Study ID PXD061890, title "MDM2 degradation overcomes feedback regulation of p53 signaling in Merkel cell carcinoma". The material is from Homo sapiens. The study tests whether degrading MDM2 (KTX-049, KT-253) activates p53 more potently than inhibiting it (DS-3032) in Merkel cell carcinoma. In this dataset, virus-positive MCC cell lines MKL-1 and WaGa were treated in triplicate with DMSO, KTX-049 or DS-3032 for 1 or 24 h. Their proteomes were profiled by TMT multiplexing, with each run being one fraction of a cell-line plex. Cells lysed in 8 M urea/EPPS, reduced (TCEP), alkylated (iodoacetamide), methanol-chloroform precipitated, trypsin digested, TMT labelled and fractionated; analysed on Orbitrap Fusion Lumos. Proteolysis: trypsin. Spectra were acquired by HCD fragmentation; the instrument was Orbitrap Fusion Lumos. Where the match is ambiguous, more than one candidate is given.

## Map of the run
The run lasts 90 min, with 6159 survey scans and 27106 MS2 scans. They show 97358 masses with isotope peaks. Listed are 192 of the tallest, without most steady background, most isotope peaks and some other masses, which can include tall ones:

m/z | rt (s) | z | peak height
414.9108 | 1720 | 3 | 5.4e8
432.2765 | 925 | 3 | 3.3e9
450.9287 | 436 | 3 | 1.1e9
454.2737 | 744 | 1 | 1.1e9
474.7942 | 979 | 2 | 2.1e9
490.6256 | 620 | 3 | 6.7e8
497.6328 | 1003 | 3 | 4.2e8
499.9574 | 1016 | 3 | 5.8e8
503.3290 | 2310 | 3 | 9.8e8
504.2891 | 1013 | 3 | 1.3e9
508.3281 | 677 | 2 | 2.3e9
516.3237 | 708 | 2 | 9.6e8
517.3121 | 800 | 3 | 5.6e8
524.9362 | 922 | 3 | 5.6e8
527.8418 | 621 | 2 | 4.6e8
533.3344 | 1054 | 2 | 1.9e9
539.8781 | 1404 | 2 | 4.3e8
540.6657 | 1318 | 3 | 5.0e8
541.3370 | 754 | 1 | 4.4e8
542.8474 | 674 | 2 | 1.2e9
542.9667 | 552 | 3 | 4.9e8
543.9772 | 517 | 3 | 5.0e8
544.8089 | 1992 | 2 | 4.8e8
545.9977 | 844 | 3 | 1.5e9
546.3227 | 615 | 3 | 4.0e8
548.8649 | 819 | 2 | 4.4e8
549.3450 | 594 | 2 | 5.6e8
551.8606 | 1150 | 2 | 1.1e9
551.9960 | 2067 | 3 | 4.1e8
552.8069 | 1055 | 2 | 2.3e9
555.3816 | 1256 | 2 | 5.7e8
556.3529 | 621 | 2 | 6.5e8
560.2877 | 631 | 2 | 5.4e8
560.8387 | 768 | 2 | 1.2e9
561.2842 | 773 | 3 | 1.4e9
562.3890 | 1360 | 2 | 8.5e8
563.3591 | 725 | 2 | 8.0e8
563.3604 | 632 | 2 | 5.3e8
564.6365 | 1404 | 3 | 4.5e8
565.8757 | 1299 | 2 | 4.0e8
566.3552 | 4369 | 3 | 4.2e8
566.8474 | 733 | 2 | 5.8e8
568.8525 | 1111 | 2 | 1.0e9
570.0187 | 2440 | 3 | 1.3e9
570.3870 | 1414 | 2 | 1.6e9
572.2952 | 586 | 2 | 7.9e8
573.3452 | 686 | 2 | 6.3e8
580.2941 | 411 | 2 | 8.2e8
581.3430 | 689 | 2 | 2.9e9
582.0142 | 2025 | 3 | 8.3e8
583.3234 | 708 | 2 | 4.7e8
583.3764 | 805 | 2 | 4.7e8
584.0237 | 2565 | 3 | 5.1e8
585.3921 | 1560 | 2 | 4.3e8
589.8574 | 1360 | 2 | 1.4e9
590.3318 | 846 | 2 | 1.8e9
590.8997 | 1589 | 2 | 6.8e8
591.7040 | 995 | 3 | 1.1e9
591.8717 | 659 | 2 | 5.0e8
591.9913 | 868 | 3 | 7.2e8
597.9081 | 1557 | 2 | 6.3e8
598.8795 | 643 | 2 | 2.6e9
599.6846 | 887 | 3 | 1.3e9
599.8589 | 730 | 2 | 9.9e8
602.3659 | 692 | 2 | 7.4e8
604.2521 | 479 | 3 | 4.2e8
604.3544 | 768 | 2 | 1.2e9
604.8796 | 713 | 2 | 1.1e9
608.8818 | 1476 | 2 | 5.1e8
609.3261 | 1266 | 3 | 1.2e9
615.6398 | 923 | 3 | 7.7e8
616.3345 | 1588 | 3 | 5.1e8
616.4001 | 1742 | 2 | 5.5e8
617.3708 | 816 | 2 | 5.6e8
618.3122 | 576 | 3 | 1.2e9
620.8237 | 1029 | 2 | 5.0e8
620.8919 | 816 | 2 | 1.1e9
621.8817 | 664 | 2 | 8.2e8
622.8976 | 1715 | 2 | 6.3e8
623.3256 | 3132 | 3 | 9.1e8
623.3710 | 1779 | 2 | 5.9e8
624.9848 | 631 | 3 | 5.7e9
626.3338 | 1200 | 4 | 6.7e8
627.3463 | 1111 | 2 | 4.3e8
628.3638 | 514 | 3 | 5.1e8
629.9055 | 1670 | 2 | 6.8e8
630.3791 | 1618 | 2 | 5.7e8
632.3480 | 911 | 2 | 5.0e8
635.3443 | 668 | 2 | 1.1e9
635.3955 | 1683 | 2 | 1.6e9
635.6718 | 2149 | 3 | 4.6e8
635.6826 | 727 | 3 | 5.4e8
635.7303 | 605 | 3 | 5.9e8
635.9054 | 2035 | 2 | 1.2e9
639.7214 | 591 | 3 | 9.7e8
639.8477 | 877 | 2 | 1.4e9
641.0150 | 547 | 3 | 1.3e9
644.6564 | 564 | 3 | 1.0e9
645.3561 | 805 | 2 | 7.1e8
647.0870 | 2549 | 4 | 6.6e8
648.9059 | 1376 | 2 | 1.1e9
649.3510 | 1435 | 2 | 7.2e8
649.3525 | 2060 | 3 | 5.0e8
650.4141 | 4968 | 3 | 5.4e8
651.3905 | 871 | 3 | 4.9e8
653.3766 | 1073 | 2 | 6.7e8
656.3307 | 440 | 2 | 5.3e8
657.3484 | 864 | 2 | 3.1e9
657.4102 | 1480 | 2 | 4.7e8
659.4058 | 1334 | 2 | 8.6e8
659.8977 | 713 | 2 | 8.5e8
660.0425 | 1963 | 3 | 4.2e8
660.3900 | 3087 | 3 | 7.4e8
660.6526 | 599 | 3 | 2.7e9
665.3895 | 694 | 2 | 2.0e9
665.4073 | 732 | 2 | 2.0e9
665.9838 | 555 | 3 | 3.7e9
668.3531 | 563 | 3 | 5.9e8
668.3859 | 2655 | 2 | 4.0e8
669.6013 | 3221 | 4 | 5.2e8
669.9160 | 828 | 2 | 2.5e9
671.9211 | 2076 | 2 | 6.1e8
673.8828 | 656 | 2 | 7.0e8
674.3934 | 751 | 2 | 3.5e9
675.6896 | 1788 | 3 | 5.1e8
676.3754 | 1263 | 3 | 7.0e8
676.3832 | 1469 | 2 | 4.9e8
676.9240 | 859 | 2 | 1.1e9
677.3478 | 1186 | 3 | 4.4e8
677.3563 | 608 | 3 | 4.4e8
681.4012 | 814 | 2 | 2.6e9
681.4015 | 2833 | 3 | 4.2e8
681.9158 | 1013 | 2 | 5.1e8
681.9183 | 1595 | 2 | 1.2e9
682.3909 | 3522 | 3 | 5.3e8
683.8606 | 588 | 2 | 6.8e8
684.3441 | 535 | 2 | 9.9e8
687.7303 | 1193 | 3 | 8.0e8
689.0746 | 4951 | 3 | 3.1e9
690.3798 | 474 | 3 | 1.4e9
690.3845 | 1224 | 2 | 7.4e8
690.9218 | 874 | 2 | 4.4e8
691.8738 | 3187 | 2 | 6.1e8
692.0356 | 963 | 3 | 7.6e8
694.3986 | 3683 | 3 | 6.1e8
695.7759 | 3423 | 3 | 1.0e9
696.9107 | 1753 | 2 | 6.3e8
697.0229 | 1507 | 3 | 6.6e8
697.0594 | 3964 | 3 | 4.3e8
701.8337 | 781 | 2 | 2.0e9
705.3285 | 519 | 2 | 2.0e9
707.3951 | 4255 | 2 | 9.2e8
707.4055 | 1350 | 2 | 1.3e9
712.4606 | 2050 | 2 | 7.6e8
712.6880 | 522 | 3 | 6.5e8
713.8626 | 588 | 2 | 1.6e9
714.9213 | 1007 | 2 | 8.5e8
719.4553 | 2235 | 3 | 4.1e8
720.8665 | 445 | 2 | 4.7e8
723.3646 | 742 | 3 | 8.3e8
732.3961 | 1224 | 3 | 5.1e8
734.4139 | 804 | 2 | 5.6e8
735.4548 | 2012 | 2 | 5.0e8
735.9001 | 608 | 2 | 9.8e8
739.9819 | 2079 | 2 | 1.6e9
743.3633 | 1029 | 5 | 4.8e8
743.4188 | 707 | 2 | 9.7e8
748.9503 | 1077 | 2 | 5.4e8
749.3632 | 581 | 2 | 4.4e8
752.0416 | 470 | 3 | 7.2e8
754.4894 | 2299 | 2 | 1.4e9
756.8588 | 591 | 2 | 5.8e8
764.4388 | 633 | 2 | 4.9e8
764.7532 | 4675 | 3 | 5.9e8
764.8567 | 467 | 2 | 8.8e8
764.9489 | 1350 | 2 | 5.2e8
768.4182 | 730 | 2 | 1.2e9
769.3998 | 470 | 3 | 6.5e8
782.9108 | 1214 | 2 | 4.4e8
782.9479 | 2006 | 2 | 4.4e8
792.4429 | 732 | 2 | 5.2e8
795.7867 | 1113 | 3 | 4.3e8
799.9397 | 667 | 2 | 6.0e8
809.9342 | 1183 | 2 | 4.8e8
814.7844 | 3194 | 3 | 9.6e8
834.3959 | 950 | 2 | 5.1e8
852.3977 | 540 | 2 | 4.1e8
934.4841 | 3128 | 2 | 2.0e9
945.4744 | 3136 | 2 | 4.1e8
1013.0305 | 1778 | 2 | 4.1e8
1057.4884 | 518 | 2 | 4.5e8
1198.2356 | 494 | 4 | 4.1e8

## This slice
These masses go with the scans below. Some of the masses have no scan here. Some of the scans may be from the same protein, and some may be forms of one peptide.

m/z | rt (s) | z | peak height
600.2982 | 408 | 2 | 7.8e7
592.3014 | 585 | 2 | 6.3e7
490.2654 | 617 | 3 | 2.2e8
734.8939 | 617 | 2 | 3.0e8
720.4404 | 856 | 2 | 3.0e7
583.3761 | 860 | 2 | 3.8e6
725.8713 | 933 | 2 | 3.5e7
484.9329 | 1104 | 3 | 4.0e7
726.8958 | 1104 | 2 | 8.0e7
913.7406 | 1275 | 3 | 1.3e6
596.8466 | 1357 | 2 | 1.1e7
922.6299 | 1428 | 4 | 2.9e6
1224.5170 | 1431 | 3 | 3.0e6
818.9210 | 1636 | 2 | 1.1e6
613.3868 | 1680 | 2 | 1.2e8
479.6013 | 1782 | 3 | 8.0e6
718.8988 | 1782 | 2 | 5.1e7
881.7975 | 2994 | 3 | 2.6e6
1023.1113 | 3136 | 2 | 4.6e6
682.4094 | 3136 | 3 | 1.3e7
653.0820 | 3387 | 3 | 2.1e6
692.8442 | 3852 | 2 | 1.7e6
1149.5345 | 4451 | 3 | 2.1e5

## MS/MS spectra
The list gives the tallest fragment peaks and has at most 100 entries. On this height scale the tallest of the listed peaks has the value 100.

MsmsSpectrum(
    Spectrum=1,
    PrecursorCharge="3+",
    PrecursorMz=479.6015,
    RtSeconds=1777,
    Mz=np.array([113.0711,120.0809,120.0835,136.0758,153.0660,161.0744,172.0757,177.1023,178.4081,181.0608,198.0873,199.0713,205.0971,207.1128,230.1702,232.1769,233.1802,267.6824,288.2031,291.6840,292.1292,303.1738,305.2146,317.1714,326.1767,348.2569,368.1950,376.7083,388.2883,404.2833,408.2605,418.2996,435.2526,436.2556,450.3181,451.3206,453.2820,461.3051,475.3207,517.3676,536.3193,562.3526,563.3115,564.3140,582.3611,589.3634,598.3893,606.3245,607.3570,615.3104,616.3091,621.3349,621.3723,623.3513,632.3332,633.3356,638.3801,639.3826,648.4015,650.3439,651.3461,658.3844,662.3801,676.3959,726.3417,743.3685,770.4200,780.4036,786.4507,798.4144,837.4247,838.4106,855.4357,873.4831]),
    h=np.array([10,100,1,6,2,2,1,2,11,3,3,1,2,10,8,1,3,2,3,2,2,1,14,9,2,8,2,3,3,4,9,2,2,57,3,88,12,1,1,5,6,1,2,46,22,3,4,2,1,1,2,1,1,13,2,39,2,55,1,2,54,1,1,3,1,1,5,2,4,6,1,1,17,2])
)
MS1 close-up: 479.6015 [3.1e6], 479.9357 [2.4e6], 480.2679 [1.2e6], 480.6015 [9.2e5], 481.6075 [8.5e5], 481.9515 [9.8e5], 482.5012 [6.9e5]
Candidate peptides:
1. [TMTpro]-MQSFGMK[TMTpro]: 99%
From: D-3-phosphoglycerate dehydrogenase (PHGDH, O43175)
Interpreted peaks: 120.0809 -> Imm-F; 451.3206 -> y1; 436.2556 -> b1; 639.3826 -> y3; 651.3461 -> b3; 564.3140 -> b2; 633.3356 -> b3-H2O; 582.3611 -> y2; 855.4357 -> b5; 305.2146 -> cleaved tag; 623.3513 -> a3; 408.2605 -> a1; 536.3193 -> a2; 798.4144 -> b4; 770.4200 -> a4; 786.4507 -> y4; 780.4036 -> b4-H2O; 291.6840 -> y2++; 873.4831 -> y5; 177.1023 -> int(FG-CO); 205.0971 -> int(FG); 292.1292 -> int(SFG); 838.4106 -> b5-NH3; 621.3723 -> y3-H2O; 837.4247 -> b5-H2O

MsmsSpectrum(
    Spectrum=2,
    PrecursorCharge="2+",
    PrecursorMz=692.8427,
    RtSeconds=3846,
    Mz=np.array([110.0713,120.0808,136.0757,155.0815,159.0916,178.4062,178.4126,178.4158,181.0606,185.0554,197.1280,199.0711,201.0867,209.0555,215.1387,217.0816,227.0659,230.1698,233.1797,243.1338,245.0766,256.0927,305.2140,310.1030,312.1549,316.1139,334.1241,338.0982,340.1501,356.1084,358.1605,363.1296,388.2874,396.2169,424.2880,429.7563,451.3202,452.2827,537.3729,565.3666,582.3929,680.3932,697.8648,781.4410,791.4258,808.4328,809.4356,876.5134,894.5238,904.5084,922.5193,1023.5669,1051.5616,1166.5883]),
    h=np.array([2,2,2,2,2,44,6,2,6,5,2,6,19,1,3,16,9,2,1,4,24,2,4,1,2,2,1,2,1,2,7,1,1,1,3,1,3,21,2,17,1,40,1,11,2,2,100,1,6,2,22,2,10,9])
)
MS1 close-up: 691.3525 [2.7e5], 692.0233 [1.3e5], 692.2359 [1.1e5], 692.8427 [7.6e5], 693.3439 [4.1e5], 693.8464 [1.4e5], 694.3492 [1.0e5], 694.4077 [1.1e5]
Candidate peptides:
1. [TMTpro]-FLDELEDEA: 99%
From: Cytochrome c oxidase assembly factor 3 homolog, mitochondrial (COA3, Q9Y2R0)
Interpreted peaks: 809.4356 -> b4; 680.3932 -> b3; 245.0766 -> int(DE); 922.5193 -> b5; 452.2827 -> b1; 201.0867 -> y2-H2O; 565.3666 -> b2; 217.0816 -> int(DE-CO); 781.4410 -> a4; 1051.5616 -> b6; 227.0659 -> int(DE-H2O); 1166.5883 -> b7; 358.1605 -> int(LDE); 894.5238 -> a5; 243.1338 -> int(EL); 305.2140 -> cleaved tag; 424.2880 -> a1; 215.1387 -> int(EL-CO); 904.5084 -> b5-H2O; 316.1139 -> y3-H2O; 120.0808 -> Imm-F; 537.3729 -> a2; 791.4258 -> b4-H2O; 1023.5669 -> a6; 340.1501 -> int(LDE-H2O); 334.1241 -> y3

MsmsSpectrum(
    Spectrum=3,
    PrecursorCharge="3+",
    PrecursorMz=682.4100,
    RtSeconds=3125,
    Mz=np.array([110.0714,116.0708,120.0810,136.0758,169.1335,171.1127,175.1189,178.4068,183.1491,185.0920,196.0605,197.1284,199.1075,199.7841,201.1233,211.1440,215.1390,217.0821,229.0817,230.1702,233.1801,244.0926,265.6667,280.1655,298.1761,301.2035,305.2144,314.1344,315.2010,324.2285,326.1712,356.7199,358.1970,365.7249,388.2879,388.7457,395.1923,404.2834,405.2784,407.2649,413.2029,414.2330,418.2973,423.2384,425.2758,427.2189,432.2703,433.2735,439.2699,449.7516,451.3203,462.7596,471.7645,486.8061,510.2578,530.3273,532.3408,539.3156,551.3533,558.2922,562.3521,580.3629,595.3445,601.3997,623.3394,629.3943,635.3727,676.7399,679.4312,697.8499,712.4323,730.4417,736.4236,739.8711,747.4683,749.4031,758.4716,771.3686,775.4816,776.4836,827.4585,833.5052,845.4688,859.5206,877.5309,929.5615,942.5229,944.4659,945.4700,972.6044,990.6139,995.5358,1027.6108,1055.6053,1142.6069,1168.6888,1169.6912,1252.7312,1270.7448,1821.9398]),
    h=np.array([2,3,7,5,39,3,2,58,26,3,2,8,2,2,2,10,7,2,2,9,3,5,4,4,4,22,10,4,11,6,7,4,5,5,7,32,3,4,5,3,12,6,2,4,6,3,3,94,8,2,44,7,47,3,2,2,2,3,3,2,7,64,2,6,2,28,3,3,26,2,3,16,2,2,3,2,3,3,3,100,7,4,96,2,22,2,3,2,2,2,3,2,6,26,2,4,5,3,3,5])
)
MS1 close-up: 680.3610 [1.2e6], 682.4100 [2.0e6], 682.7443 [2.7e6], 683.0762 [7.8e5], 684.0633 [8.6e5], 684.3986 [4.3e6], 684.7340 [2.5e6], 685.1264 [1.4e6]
Candidate peptides:
1. [TMTpro]-QPVTDPLLTPVEK[TMTpro]: 99%
From: U3 small nucleolar RNA-associated protein 14 homolog A (UTP14A, Q9BVJ6)
Interpreted peaks: 776.4836 -> y4; 845.4688 -> b5; 433.2735 -> b1; 580.3629 -> y2; 451.3203 -> y1; 169.1335 -> int(PV-CO); 388.7457 -> y4++; 629.3943 -> b3; 183.1491 -> int(PL-CO); 1055.6053 -> b7; 679.4312 -> y3; 877.5309 -> y5; 730.4417 -> b4; 413.2029 -> int(PVTD); 211.1440 -> int(PL); 305.2144 -> cleaved tag; 197.1284 -> int(PV); 439.2699 -> y5++; 562.3521 -> y2-H2O; 326.1712 -> int(DPL); 827.4585 -> b5-H2O; 215.1390 -> int(LT); 324.2285 -> int(PLL); 601.3997 -> a3; 1027.6108 -> a7; 425.2758 -> int(PLLT); 405.2784 -> a1; 1169.6912 -> b8 M+1; 1168.6888 -> b8; 298.1761 -> int(PVT); 280.1655 -> int(PVT-H2O); 314.1344 -> int(TDP); 942.5229 -> b6; 676.7399 -> p-NH3+++; 990.6139 -> y6; 486.8061 -> y6-H2O++; 171.1127 -> int(TP-CO); 712.4323 -> b4-H2O; 758.4716 -> y4-H2O; 427.2189 -> int(TDPL); 530.3273 -> b2; 623.3394 -> int(PVTDPL); 972.6044 -> y6-H2O; 201.1233 -> int(VT); 510.2578 -> int(PVTDP); 217.0821 -> int(TD); 199.1075 -> int(TP); 859.5206 -> y5-H2O

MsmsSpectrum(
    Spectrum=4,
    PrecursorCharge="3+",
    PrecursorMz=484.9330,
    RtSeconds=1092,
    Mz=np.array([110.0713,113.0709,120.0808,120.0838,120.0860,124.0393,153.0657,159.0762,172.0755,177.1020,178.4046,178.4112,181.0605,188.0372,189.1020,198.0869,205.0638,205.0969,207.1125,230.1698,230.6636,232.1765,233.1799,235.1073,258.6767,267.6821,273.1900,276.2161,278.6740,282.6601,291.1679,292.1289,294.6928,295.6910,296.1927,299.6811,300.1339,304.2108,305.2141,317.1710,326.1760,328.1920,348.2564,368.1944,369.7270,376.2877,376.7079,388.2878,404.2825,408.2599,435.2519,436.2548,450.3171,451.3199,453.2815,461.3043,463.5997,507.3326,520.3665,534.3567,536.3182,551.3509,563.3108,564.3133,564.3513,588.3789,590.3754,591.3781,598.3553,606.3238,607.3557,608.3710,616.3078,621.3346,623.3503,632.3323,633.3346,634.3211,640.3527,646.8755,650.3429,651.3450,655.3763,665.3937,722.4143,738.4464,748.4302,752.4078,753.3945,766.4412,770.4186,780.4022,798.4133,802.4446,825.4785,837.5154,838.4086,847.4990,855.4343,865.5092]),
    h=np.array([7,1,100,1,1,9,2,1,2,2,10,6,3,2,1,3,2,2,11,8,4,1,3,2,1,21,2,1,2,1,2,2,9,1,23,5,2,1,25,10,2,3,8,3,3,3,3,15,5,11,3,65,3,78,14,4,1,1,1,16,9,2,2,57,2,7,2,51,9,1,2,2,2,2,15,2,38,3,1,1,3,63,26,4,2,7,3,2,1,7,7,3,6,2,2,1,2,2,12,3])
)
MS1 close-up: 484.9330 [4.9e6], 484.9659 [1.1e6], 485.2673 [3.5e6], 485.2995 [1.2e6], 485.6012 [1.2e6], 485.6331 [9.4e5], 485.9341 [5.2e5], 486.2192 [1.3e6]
Against scan 1, the neutral mass is about 15.99 Da heavier. Recurring here: scan 1's b1, b2, b3, b4, b5 and y1. Shifted by that mass, divided by the ion's charge: that scan's y2 to 598.3553, y2++ to 299.6811, y3 to 655.3763, y4 to 802.4446.
Candidate peptides:
1. [TMTpro]-MQSFGM[Oxidation]K[TMTpro]: 99%
From: D-3-phosphoglycerate dehydrogenase (PHGDH, O43175)
Interpreted peaks: 120.0808 -> Imm-F; 451.3199 -> y1; 436.2548 -> b1; 651.3450 -> b3; 564.3133 -> b2; 591.3781 -> y3-CH4SO; 633.3346 -> b3-H2O; 655.3763 -> y3; 305.2141 -> cleaved tag; 296.1927 -> y3-CH4SO++; 267.6821 -> y2-CH4SO++; 534.3567 -> y2-CH4SO; 623.3503 -> a3; 855.4343 -> b5; 408.2599 -> a1; 207.1125 -> int(SF-CO); 598.3553 -> y2; 536.3182 -> a2; 738.4464 -> y4-CH4SO; 770.4186 -> a4; 798.4133 -> b4; 299.6811 -> y2++; 634.3211 -> b3-NH3; 780.4022 -> b4-H2O; 328.1920 -> y3++; 802.4446 -> y4; 825.4785 -> y5-CH4SO; 235.1073 -> int(SF); 838.4086 -> b5-NH3; 292.1289 -> int(SFG); 291.1679 -> y2-NH3++; 177.1020 -> int(FG-CO); 205.0638 -> int(GM[Oxidation]); 205.0969 -> int(FG); 463.5997 -> p-CH4SO+++

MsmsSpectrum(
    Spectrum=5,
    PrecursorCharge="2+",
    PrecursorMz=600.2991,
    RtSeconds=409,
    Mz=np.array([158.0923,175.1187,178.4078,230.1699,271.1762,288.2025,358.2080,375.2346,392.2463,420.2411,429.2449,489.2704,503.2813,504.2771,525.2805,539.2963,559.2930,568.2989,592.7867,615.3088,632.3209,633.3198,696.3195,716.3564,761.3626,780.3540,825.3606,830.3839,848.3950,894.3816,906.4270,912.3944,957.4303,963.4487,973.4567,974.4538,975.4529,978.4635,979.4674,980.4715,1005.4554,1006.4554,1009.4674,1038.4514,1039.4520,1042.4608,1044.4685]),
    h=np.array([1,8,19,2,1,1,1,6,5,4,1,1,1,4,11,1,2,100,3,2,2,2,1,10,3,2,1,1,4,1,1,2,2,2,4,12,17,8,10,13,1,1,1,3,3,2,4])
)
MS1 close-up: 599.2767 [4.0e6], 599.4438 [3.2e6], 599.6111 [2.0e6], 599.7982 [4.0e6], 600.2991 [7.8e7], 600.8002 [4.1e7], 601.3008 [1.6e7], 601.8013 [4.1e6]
Candidate peptides:
1. [TMTpro]-DM[Oxidation]EESIR: 99%
From: Glucosidase 2 subunit beta (PRKCSH, P14314)
Interpreted peaks: 568.2989 -> p-CH4SO++; 716.3564 -> y6-CH4SO; 175.1187 -> y1; 375.2346 -> y3; 392.2463 -> a1; 504.2771 -> y4; 420.2411 -> b1; 848.3950 -> b5-CH4SO; 761.3626 -> b4-CH4SO; 780.3540 -> y6; 912.3944 -> b5; 615.3088 -> y5-H2O; 633.3198 -> y5; 632.3209 -> b3-CH4SO; 271.1762 -> y2-NH3; 825.3606 -> b4; 158.0923 -> y1-NH3; 288.2025 -> y2; 696.3195 -> b3; 503.2813 -> b2-CH4SO; 358.2080 -> y3-NH3; 894.3816 -> b5-H2O

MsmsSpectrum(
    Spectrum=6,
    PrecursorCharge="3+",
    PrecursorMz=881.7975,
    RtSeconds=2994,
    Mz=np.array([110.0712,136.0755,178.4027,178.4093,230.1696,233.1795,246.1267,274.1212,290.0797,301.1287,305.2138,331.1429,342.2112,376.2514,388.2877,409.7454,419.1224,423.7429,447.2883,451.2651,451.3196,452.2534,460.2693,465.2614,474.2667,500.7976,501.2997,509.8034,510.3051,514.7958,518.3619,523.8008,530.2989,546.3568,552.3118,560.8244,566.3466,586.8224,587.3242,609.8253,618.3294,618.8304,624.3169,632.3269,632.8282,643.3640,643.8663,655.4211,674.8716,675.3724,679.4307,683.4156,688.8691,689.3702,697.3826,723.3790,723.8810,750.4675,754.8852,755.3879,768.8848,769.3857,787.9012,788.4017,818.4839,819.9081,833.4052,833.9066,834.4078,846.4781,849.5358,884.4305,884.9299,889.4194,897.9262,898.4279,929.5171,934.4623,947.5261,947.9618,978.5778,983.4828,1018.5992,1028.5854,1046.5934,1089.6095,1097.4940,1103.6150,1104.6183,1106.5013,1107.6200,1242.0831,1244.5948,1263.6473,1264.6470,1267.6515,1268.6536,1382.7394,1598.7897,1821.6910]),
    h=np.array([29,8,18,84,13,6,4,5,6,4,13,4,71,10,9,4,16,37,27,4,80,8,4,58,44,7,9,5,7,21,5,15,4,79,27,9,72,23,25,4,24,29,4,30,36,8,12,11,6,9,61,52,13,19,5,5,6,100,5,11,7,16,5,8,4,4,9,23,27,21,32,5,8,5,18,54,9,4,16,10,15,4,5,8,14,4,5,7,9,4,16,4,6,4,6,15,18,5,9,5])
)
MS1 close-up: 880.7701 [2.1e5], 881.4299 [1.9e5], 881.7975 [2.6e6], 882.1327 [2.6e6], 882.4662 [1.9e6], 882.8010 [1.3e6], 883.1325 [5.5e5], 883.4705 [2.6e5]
Candidate peptides:
1. [TMTpro]-AAVHYTVGC[Carbamidomethyl]LC[Carbamidomethyl]EEVALDK[TMTpro]: 99%
From: Centromere protein S (CENPS, Q8N2Z9)
Interpreted peaks: 750.4675 -> y4; 451.3196 -> y1; 546.3568 -> b3; 566.3466 -> y2; 342.2112 -> b4++; 679.4307 -> y3; 465.2614 -> b6-H2O++; 683.4156 -> b4; 474.2667 -> b6++; 423.7429 -> b5++; 632.8282 -> b9++ M+1; 849.5358 -> y5; 632.3269 -> b9++; 110.0712 -> Imm-H; 447.2883 -> b2; 552.3118 -> b8++; 846.4781 -> b5; 514.7958 -> b7-H2O++; 689.3702 -> b10++ M+1; 1268.6536 -> y8 M+1; 897.9262 -> b13++; 947.5261 -> b6; 1107.6200 -> y7; 419.1224 -> int(C[Carbamidomethyl]EE); 978.5778 -> y6; 1267.6515 -> y8; 523.8008 -> b7++; 1046.5934 -> b7; 688.8691 -> b10++; 305.2138 -> cleaved tag; 655.4211 -> a4; 376.2514 -> b1; 833.4052 -> b12++; 1104.6183 -> b8 M+1; 929.5171 -> b6-H2O; 136.0755 -> Imm-Y; 1028.5854 -> b7-H2O; 1103.6150 -> b8; 768.8848 -> b11++; 290.0797 -> int(C[Carbamidomethyl]E); 1264.6470 -> b9 M+1; 518.3619 -> a3; 1018.5992 -> a7; 274.1212 -> int(C[Carbamidomethyl]L); 818.4839 -> a5; 1263.6473 -> b9; 331.1429 -> int(GC[Carbamidomethyl]L); 1089.6095 -> y7-H2O; 246.1267 -> int(C[Carbamidomethyl]L-CO); 301.1287 -> int(HY)

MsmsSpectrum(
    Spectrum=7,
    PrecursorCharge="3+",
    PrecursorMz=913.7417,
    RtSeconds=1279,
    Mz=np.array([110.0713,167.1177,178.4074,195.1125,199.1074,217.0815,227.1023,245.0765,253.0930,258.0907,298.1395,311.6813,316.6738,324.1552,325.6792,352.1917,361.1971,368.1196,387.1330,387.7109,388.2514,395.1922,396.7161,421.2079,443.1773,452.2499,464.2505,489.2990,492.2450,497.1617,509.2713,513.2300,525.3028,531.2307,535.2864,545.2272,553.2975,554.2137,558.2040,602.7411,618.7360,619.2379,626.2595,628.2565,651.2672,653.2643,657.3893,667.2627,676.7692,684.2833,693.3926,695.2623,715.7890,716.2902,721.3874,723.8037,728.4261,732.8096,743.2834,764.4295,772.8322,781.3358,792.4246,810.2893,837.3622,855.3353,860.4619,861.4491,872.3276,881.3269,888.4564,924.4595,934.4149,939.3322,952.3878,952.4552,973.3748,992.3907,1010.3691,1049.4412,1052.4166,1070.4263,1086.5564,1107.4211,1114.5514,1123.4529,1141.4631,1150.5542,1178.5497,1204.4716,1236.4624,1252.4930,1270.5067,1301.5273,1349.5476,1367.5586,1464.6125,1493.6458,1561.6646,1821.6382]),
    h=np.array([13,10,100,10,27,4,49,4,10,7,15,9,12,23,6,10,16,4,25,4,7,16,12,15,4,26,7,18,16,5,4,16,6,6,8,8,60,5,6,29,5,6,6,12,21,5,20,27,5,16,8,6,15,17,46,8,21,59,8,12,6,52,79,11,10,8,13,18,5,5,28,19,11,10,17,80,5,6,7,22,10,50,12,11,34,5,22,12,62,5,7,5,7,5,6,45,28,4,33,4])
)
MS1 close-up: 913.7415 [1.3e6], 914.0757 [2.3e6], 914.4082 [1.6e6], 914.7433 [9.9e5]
Candidate peptides:
1. [TMTpro]-M[Oxidation]TPAAC[Carbamidomethyl]PEPPPEAPTEDDHDEL: 99%
From: Glucosidase 2 subunit beta (PRKCSH, P14314)
Interpreted peaks: 952.4552 -> b6; 792.4246 -> b5; 1178.5497 -> b8; 553.2975 -> b2; 732.8096 -> y13++; 781.3358 -> y14++; 1070.4263 -> y9; 227.1023 -> int(PE); 721.3874 -> b4; 1367.5586 -> y12; 1114.5514 -> b8-CH4SO; 1561.6646 -> y14; 888.4564 -> b6-CH4SO; 1464.6125 -> y13; 199.1074 -> int(TP); 452.2499 -> b1; 387.1330 -> int(C[Carbamidomethyl]PE); 324.1552 -> int(PEP); 1141.4631 -> y10; 728.4261 -> b5-CH4SO; 657.3893 -> b4-CH4SO; 924.4595 -> a6; 489.2990 -> b2-CH4SO; 492.2450 -> int(PPPEA); 513.2300 -> y4; 684.2833 -> y12++; 395.1922 -> int(PPEA); 298.1395 -> int(PEA); 421.2079 -> int(PEPP); 110.0713 -> Imm-H; 764.4295 -> a5; 628.2565 -> y5; 1150.5542 -> a8; 195.1125 -> int(PP); 167.1177 -> int(PP-CO); 253.0930 -> int(DH); 1052.4166 -> y9-H2O; 535.2864 -> b2-H2O; 723.8037 -> y13-H2O++; 693.3926 -> a4; 743.2834 -> y6; 258.0907 -> int(C[Carbamidomethyl]P); 1270.5067 -> y11; 525.3028 -> a2; 558.2040 -> int(PTEDD); 626.2595 -> int(PAAC[Carbamidomethyl]PE); 695.2623 -> int(PTEDDH); 1349.5476 -> y12-H2O; 1123.4529 -> y10-H2O; 497.1617 -> int(EDDH); 872.3276 -> y7; 973.3748 -> y8; 1252.4930 -> y11-H2O; 368.1196 -> int(DDH); 217.0815 -> int(ED-CO); 245.0765 -> int(ED); 443.1773 -> int(PTED)

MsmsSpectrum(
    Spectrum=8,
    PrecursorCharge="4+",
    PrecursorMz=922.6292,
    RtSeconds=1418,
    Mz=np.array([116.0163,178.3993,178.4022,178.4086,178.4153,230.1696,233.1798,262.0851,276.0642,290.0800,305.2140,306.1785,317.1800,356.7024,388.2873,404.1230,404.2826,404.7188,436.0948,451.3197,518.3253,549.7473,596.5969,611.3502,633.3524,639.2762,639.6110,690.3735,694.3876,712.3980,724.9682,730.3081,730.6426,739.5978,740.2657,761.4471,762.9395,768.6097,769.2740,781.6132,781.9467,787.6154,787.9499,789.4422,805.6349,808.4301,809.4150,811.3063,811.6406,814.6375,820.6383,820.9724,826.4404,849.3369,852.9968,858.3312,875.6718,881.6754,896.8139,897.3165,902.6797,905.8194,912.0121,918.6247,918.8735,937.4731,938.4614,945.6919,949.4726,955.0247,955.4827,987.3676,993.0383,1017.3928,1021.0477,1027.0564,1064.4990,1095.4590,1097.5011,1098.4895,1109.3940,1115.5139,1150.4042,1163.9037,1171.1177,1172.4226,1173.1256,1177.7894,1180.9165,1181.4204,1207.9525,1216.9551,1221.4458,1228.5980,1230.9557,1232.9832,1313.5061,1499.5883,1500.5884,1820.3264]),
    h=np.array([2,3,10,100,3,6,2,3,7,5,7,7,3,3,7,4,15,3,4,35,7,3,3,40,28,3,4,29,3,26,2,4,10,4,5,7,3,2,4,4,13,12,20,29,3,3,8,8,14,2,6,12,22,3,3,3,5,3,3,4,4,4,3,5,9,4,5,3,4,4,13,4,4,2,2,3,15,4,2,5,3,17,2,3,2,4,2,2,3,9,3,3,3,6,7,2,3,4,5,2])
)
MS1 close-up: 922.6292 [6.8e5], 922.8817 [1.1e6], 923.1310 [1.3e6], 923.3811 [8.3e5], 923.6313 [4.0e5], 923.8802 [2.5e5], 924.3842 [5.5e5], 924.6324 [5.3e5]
Candidate peptides:
1. [TMTpro]-VNDGVC[Carbamidomethyl]DC[Carbamidomethyl]C[Carbamidomethyl]DGTDEYNSGVIC[Carbamidomethyl]ENTC[Carbamidomethyl]K[TMTpro], carrying a calcium ion in place of two protons (+37.947 Da) at an undetermined site: 90%
From: Glucosidase 2 subunit beta (PRKCSH, P14314)
Interpreted peaks: 611.3502 -> y2; 451.3197 -> y1; 789.4422 -> b5; 690.3735 -> b4; 633.3524 -> b3; 712.3980 -> y3; 826.4404 -> y4; 1115.5139 -> y6; 1064.4990 -> b7; 404.2826 -> b1; 955.4827 -> y5; 809.4150 -> y4-NH3; 305.2140 -> cleaved tag; 518.3253 -> b2; 761.4471 -> a5; 306.1785 -> y2++; 276.0642 -> int(C[Carbamidomethyl]D); 1228.5980 -> y7; 290.0800 -> int(C[Carbamidomethyl]E); 1500.5884 -> b10 M+1; 1098.4895 -> y6-NH3; 938.4614 -> y5-NH3; 937.4731 -> y5-H2O; 404.1230 -> int(C[Carbamidomethyl]EN); 1499.5883 -> b10; 436.0948 -> int(C[Carbamidomethyl]DC[Carbamidomethyl]); 949.4726 -> b6; 356.7024 -> y3++; 808.4301 -> y4-H2O; 549.7473 -> y6-NH3++; 262.0851 -> int(TC[Carbamidomethyl]); 404.7188 -> y4-H2O++; 694.3876 -> y3-H2O; 1097.5011 -> y6-H2O

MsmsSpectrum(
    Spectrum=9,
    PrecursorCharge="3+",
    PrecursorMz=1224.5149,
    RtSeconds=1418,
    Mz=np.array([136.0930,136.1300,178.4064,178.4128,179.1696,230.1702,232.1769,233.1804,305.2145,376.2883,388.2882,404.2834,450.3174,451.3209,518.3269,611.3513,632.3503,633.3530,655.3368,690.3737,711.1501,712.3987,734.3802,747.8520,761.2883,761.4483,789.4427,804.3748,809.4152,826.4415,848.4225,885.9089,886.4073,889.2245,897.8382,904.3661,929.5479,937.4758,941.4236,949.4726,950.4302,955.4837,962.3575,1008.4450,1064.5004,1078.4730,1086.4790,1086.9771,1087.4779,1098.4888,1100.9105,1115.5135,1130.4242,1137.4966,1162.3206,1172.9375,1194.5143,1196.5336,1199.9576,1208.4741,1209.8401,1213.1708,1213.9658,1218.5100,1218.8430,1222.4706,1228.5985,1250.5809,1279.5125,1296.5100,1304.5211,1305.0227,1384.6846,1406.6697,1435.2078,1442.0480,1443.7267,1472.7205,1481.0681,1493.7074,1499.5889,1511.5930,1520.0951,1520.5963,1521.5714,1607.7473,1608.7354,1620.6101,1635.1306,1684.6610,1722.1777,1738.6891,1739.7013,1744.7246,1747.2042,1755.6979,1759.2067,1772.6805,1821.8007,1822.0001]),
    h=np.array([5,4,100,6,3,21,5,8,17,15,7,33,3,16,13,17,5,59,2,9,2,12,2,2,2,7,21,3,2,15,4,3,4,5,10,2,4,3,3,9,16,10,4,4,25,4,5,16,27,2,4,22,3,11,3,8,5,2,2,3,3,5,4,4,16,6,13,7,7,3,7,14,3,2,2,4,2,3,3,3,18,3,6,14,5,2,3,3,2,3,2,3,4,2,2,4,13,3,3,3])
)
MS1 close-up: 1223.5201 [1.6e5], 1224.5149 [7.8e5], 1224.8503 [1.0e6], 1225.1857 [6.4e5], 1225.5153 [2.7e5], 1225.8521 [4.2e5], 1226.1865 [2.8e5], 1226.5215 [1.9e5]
Candidate peptides: none found

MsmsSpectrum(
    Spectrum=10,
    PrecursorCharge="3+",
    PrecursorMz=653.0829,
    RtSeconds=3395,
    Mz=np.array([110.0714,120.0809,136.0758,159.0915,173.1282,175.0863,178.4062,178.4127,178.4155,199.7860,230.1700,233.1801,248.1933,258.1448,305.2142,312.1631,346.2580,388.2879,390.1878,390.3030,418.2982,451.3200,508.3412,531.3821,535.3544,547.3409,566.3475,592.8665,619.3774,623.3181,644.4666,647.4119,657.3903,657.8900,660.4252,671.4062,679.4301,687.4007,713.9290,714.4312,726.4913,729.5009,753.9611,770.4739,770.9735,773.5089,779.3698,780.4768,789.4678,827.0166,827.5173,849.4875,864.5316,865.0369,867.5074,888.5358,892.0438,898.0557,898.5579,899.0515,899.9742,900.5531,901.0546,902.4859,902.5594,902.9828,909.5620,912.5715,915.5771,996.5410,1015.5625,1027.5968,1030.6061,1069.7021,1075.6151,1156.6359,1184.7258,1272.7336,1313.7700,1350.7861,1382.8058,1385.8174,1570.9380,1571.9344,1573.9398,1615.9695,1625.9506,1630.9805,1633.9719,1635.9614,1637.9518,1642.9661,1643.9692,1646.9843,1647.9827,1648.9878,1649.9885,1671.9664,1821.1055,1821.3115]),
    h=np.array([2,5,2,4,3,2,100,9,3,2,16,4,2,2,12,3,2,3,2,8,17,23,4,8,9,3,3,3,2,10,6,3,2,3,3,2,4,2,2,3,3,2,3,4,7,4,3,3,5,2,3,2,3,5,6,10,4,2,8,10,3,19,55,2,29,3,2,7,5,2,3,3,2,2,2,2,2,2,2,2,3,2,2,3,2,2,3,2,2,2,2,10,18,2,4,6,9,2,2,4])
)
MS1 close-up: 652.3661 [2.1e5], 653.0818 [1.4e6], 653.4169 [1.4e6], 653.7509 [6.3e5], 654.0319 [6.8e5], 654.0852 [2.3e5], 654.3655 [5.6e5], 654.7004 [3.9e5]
Candidate peptides:
1. [TMTpro]-ILIEDWK[TMTpro]K[TMTpro]: 99%
From: Glucosidase 2 subunit beta (PRKCSH, P14314)
Interpreted peaks: 451.3200 -> y1; 418.2982 -> b1; 305.2142 -> cleaved tag; 888.5358 -> b5; 535.3544 -> y3++; 390.3030 -> a1; 531.3821 -> b2; 770.9735 -> y7++ M+1; 644.4666 -> b3; 159.0915 -> Imm-W; 773.5089 -> b4; 770.4739 -> y7++; 592.8665 -> y4++; 714.4312 -> y6++ M+1; 753.9611 -> b7++; 647.4119 -> p-NH3+++; 1069.7021 -> y3; 1313.7700 -> y5; 713.9290 -> y6++; 657.3903 -> y5++; 1184.7258 -> y4

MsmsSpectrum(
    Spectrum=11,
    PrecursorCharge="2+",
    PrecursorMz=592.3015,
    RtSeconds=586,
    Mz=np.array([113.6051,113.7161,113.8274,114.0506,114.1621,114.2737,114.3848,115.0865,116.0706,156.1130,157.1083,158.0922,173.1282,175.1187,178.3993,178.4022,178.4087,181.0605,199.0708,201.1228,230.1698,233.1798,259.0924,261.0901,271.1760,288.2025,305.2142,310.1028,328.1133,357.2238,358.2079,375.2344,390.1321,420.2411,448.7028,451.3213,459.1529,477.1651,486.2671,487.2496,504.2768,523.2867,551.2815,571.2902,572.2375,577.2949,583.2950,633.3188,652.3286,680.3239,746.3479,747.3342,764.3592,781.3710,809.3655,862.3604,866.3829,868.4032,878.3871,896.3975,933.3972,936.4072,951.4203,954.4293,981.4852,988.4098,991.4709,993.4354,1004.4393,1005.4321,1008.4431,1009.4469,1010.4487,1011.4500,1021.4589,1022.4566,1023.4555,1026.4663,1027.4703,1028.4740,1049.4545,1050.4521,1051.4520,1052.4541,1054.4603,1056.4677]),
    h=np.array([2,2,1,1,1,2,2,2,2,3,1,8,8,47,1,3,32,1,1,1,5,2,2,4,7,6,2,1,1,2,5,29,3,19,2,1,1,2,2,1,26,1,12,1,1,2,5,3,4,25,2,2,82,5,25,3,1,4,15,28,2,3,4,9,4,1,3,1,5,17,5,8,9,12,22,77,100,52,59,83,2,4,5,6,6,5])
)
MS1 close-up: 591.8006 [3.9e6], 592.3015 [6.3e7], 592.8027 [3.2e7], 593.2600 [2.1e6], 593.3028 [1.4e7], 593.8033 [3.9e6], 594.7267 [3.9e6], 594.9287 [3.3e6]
Relative to scan 5, this peptide measures about 16.00 Da lighter. Recurring here: scan 5's b1, y1, y2, y3, y4 and y5. Shifted by that mass: scan 5's b3 to 680.3239, b4 to 809.3655, b5 to 896.3975, y6 to 764.3592.
Candidate peptides:
1. [TMTpro]-DMEESIR: 99%
From: Glucosidase 2 subunit beta (PRKCSH, P14314)
Interpreted peaks: 764.3592 -> y6; 175.1187 -> y1; 375.2344 -> y3; 896.3975 -> b5; 504.2768 -> y4; 809.3655 -> b4; 680.3239 -> b3; 420.2411 -> b1; 878.3871 -> b5-H2O; 551.2815 -> b2; 158.0922 -> y1-NH3; 271.1760 -> y2-NH3; 288.2025 -> y2; 583.2950 -> p-H2O++; 781.3710 -> a4; 358.2079 -> y3-NH3; 868.4032 -> a5; 652.3286 -> a3; 633.3188 -> y5; 991.4709 -> b6-H2O; 390.1321 -> int(MEE); 746.3479 -> y6-H2O; 486.2671 -> y4-H2O; 357.2238 -> y3-H2O; 305.2142 -> cleaved tag; 477.1651 -> int(MEES); 747.3342 -> y6-NH3; 487.2496 -> y4-NH3; 157.1083 -> y1-H2O; 523.2867 -> a2

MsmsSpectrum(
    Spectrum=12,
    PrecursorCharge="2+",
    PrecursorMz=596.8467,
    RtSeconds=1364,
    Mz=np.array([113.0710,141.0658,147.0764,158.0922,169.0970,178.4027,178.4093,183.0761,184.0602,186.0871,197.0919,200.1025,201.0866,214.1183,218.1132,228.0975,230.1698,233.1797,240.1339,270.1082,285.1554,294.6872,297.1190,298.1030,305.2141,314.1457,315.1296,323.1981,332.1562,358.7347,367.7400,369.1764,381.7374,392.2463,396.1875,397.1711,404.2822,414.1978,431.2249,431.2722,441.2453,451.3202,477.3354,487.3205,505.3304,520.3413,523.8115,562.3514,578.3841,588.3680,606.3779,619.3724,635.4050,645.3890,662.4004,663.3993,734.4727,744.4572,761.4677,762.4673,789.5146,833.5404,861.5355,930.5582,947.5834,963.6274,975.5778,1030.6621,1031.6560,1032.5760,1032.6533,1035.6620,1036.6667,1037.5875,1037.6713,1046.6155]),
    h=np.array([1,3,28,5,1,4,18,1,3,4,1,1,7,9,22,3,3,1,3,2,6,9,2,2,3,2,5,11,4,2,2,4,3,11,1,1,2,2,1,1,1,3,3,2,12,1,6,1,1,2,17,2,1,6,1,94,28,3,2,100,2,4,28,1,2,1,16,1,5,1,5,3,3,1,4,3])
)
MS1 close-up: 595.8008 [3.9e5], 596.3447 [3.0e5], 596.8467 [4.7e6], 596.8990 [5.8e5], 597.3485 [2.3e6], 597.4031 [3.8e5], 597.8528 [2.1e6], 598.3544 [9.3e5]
Candidate peptides:
1. [TMTpro]-SLTGVVNAQ: 99%
From: D-3-phosphoglycerate dehydrogenase (PHGDH, O43175)
Interpreted peaks: 762.4673 -> b5; 663.3993 -> b4; 734.4727 -> a5; 147.0764 -> y1; 861.5355 -> b6; 218.1132 -> y2; 606.3779 -> b3; 975.5778 -> b7; 505.3304 -> b2; 392.2463 -> b1; 214.1183 -> int(VN); 201.0866 -> y2-NH3; 645.3890 -> b4-H2O; 285.1554 -> int(VNA); 315.1296 -> y3-NH3; 158.0922 -> int(NA-CO); 332.1562 -> y3; 833.5404 -> a6; 186.0871 -> int(NA); 1046.6155 -> b8; 477.3354 -> a2; 305.2141 -> cleaved tag; 744.4572 -> b5-H2O; 414.1978 -> y4-NH3; 947.5834 -> a7; 314.1457 -> y3-H2O; 487.3205 -> b2-H2O; 588.3680 -> b3-H2O; 635.4050 -> a4; 200.1025 -> y2-H2O; 431.2249 -> y4; 578.3841 -> a3

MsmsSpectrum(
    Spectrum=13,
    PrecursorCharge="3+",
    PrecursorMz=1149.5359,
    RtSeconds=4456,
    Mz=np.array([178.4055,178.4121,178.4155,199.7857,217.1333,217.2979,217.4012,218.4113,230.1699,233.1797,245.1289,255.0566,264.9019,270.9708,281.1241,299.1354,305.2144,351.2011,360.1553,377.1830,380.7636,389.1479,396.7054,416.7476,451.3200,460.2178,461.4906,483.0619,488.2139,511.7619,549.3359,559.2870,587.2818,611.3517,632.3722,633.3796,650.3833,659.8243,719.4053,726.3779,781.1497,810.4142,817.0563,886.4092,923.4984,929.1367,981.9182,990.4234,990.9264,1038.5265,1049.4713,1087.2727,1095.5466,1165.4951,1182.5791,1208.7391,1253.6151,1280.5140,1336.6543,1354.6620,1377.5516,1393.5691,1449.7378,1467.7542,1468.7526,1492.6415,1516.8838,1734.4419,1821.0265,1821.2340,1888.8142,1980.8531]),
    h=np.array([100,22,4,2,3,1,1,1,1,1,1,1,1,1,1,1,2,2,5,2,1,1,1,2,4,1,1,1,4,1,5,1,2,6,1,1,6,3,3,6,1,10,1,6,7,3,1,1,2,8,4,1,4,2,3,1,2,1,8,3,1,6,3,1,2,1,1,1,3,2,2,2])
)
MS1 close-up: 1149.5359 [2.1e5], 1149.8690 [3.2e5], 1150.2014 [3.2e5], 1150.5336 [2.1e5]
Candidate peptides:
1. [TMTpro]-PFTC[Carbamidomethyl]LDGSATIPFDQVNDDYC[Carbamidomethyl]DC[Carbamidomethyl]K[TMTpro]: 99%
From: Glucosidase 2 subunit beta (PRKCSH, P14314)
Interpreted peaks: 810.4142 -> b4; 1038.5265 -> b6; 1336.6543 -> b10-H2O; 923.4984 -> b5; 650.3833 -> b3; 886.4092 -> y4; 1393.5691 -> y8; 726.3779 -> y3; 611.3517 -> y2; 360.1553 -> int(PFD); 549.3359 -> b2; 1049.4713 -> y5; 488.2139 -> int(PFDQ); 1095.5466 -> b7; 451.3200 -> y1; 1182.5791 -> b8; 1354.6620 -> b10; 1449.7378 -> b11-H2O; 1253.6151 -> b9; 305.2144 -> cleaved tag; 587.2818 -> int(PFDQV); 990.9264 -> y13++ M+1; 1468.7526 -> b11 M+1; 1467.7542 -> b11; 990.4234 -> y13++; 1492.6415 -> y9; 389.1479 -> int(C[Carbamidomethyl]LD); 632.3722 -> b3-H2O; 981.9182 -> y13-NH3++

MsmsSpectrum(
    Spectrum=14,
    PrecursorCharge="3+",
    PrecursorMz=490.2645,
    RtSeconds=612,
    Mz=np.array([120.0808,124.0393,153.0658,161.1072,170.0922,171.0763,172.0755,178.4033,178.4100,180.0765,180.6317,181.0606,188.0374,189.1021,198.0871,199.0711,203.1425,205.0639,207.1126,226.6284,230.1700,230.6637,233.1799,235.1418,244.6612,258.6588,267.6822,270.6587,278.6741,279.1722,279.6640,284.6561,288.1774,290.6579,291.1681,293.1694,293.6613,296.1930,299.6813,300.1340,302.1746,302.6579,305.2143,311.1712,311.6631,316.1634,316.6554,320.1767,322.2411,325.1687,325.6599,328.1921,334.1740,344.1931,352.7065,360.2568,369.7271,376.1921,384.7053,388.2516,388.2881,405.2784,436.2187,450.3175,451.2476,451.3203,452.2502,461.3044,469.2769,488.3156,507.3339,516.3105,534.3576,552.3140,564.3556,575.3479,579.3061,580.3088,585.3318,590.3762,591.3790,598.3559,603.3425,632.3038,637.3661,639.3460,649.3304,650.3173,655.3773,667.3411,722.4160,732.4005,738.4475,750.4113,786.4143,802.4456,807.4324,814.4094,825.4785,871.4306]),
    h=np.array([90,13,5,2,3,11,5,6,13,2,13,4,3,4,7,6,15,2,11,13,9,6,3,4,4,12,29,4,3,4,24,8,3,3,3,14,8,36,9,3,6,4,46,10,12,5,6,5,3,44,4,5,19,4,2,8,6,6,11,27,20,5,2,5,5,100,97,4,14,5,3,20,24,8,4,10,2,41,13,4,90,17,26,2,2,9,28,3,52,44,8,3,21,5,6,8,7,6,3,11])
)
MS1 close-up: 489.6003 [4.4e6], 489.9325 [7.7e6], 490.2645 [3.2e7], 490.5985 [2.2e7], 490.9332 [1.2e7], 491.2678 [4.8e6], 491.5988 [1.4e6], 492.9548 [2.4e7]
Against scan 4, the neutral mass is about 15.99 Da heavier. The peaks in common include that scan's y1, y2, y2++, y3, y3++ and y4. Moved by the same mass: scan 4's b1 to 452.2502, b2 to 580.3088, b3 to 667.3411, b4 to 814.4094, b5 to 871.4306.
Candidate peptides:
1. [TMTpro]-M[Oxidation]QSFGM[Oxidation]K[TMTpro]: 99%
From: D-3-phosphoglycerate dehydrogenase (PHGDH, O43175)
Interpreted peaks: 451.3203 -> y1; 452.2502 -> b1; 120.0808 -> Imm-F; 591.3790 -> y3-CH4SO; 655.3773 -> y3; 305.2143 -> cleaved tag; 667.3411 -> b3; 580.3088 -> b2; 296.1930 -> y3-CH4SO++; 267.6822 -> y2-CH4SO++; 649.3304 -> b3-H2O; 603.3425 -> b3-CH4SO; 534.3576 -> y2-CH4SO; 738.4475 -> y4-CH4SO; 516.3105 -> b2-CH4SO; 598.3559 -> y2; 871.4306 -> b5; 639.3460 -> a3; 299.6813 -> y2++; 802.4456 -> y4; 552.3140 -> a2; 807.4324 -> b5-CH4SO; 814.4094 -> b4; 786.4143 -> a4; 750.4113 -> b4-CH4SO; 328.1921 -> y3++; 650.3173 -> b3-NH3; 825.4785 -> y5-CH4SO; 291.1681 -> y2-NH3++; 637.3661 -> y3-H2O

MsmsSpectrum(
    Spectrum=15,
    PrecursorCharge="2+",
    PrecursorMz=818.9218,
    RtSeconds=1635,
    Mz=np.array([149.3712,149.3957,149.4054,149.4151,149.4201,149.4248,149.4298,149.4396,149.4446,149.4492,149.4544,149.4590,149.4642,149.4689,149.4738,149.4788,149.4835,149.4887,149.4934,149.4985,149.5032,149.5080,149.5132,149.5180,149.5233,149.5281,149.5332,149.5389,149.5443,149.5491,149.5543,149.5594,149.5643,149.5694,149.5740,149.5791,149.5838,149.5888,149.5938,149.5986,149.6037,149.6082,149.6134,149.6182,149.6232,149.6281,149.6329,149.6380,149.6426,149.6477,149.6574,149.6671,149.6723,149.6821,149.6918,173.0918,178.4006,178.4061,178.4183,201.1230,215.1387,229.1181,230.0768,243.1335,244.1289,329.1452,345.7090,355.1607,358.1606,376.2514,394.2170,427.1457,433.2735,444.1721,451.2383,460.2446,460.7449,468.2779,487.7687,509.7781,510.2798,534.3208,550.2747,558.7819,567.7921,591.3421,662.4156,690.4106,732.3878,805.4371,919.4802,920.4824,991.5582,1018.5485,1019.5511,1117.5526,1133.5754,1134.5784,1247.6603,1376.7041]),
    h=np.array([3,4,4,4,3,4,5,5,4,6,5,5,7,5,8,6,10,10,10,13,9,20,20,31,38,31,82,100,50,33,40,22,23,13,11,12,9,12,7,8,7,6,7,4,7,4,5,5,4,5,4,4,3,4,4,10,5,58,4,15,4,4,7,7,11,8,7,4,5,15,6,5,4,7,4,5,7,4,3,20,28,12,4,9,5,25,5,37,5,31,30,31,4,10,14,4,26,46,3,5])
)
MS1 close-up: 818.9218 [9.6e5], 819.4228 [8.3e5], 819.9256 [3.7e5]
Candidate peptides:
1. [TMTpro]-AGTGVDNVDLEAAT: 99%
From: D-3-phosphoglycerate dehydrogenase (PHGDH, O43175)
Interpreted peaks: 690.4106 -> b5; 920.4824 -> b7 M+1; 805.4371 -> b6; 919.4802 -> b7; 1133.5754 -> b9; 591.3421 -> b4; 376.2514 -> b1; 534.3208 -> b3; 244.1289 -> y3-H2O; 1018.5485 -> b8; 173.0918 -> y2-H2O; 662.4156 -> a5; 433.2735 -> b2

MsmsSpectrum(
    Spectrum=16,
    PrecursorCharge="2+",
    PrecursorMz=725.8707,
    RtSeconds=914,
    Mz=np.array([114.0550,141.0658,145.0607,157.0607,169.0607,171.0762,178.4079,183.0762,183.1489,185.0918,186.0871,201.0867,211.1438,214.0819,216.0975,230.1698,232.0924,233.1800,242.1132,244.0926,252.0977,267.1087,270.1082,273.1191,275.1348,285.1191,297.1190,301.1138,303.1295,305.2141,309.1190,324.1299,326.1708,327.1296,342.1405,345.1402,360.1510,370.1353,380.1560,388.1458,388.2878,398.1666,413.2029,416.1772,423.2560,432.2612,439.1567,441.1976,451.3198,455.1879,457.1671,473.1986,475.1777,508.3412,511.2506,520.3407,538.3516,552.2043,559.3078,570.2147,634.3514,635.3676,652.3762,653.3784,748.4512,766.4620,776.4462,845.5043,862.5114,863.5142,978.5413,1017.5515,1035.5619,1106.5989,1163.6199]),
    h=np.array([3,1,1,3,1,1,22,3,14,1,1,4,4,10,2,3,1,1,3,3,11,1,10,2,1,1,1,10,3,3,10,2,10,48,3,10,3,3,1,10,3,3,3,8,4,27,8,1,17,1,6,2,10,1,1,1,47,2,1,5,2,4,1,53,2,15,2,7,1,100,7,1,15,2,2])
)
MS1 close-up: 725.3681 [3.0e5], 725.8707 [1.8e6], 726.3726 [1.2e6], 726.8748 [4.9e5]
Candidate peptides:
1. [Acetyl]-ASSGAGDPLDSK[TMTpro]: 99%
From: Cytochrome c oxidase assembly factor 3 homolog, mitochondrial (COA3, Q9Y2R0)
Interpreted peaks: 863.5142 -> y5; 653.3784 -> y3; 327.1296 -> b4-H2O; 538.3516 -> y2; 451.3198 -> y1; 1035.5619 -> y7; 766.4620 -> y4; 183.1489 -> int(PL-CO); 301.1138 -> int(GAGD); 270.1082 -> b3-H2O; 326.1708 -> int(DPL); 214.0819 -> int(SSG-H2O); 345.1402 -> b4; 416.1772 -> b5; 978.5413 -> y6; 845.5043 -> y5-H2O; 570.2147 -> b7-H2O; 201.0867 -> b2; 635.3676 -> y3-H2O; 211.1438 -> int(PL); 183.0762 -> b2-H2O; 303.1295 -> int(SSGA); 244.0926 -> int(AGD); 114.0550 -> b1; 398.1666 -> b5-H2O; 413.2029 -> int(PLDS); 305.2141 -> cleaved tag; 1106.5989 -> y8; 473.1986 -> b6; 1163.6199 -> y9; 273.1191 -> int(SGAG); 748.4512 -> y4-H2O; 216.0975 -> int(SGA); 1017.5515 -> y7-H2O; 232.0924 -> int(SSG); 455.1879 -> b6-H2O; 441.1976 -> int(DPLD); 520.3407 -> y2-H2O; 186.0871 -> int(GAG); 145.0607 -> int(SG)

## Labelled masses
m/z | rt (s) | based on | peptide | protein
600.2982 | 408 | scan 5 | [TMTpro]-DM[Oxidation]EESIR | PRKCSH
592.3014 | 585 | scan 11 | [TMTpro]-DMEESIR | PRKCSH
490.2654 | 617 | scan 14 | [TMTpro]-M[Oxidation]QSFGM[Oxidation]K[TMTpro] | PHGDH
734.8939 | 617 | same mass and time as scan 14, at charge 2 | [TMTpro]-M[Oxidation]QSFGM[Oxidation]K[TMTpro] | PHGDH
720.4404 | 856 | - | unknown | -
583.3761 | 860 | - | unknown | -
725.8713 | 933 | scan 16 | [Acetyl]-ASSGAGDPLDSK[TMTpro] | COA3
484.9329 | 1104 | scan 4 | [TMTpro]-MQSFGM[Oxidation]K[TMTpro] | PHGDH
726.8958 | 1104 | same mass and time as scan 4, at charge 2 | [TMTpro]-MQSFGM[Oxidation]K[TMTpro] | PHGDH
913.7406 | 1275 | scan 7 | [TMTpro]-M[Oxidation]TPAAC[Carbamidomethyl]PEPPPEAPTEDDHDEL | PRKCSH
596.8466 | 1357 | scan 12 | [TMTpro]-SLTGVVNAQ | PHGDH
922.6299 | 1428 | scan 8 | [TMTpro]-VNDGVC[Carbamidomethyl]DC[Carbamidomethyl]C[Carbamidomethyl]DGTDEYNSGVIC[Carbamidomethyl]ENTC[Carbamidomethyl]K[TMTpro] with a calcium ion in place of two protons (+37.947 Da); the site is not settled | PRKCSH
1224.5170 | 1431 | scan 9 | unknown | -
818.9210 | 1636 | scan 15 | [TMTpro]-AGTGVDNVDLEAAT | PHGDH
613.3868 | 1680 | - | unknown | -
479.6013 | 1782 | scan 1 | [TMTpro]-MQSFGMK[TMTpro] | PHGDH
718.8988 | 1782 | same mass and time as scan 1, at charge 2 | [TMTpro]-MQSFGMK[TMTpro] | PHGDH
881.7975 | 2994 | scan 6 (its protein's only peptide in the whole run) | [TMTpro]-AAVHYTVGC[Carbamidomethyl]LC[Carbamidomethyl]EEVALDK[TMTpro] | CENPS (rests on one peptide)
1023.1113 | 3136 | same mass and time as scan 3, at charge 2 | [TMTpro]-QPVTDPLLTPVEK[TMTpro] | UTP14A
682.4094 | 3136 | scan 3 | [TMTpro]-QPVTDPLLTPVEK[TMTpro] | UTP14A
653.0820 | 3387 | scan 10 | [TMTpro]-ILIEDWK[TMTpro]K[TMTpro] | PRKCSH
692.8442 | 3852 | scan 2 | [TMTpro]-FLDELEDEA | COA3
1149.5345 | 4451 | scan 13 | [TMTpro]-PFTC[Carbamidomethyl]LDGSATIPFDQVNDDYC[Carbamidomethyl]DC[Carbamidomethyl]K[TMTpro] | PRKCSH

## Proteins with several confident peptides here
- Scans 1, 4, 12, 14 and 15: 3 peptides of D-3-phosphoglycerate dehydrogenase (PHGDH, O43175). These scans cover residues 76-89, 164-170 and 311-319 of its 533 residues.
- Scans 2 and 16: 2 peptides of Cytochrome c oxidase assembly factor 3 homolog, mitochondrial (COA3, Q9Y2R0). These scans cover residues 2-13 and 84-92 of its 106 residues.
- Scans 5, 7, 8, 10, 11 and 13: 5 peptides of Glucosidase 2 subunit beta (PRKCSH, P14314). These scans cover residues 36-59, 92-117, 143-150, 386-392 and 507-528 of its 528 residues.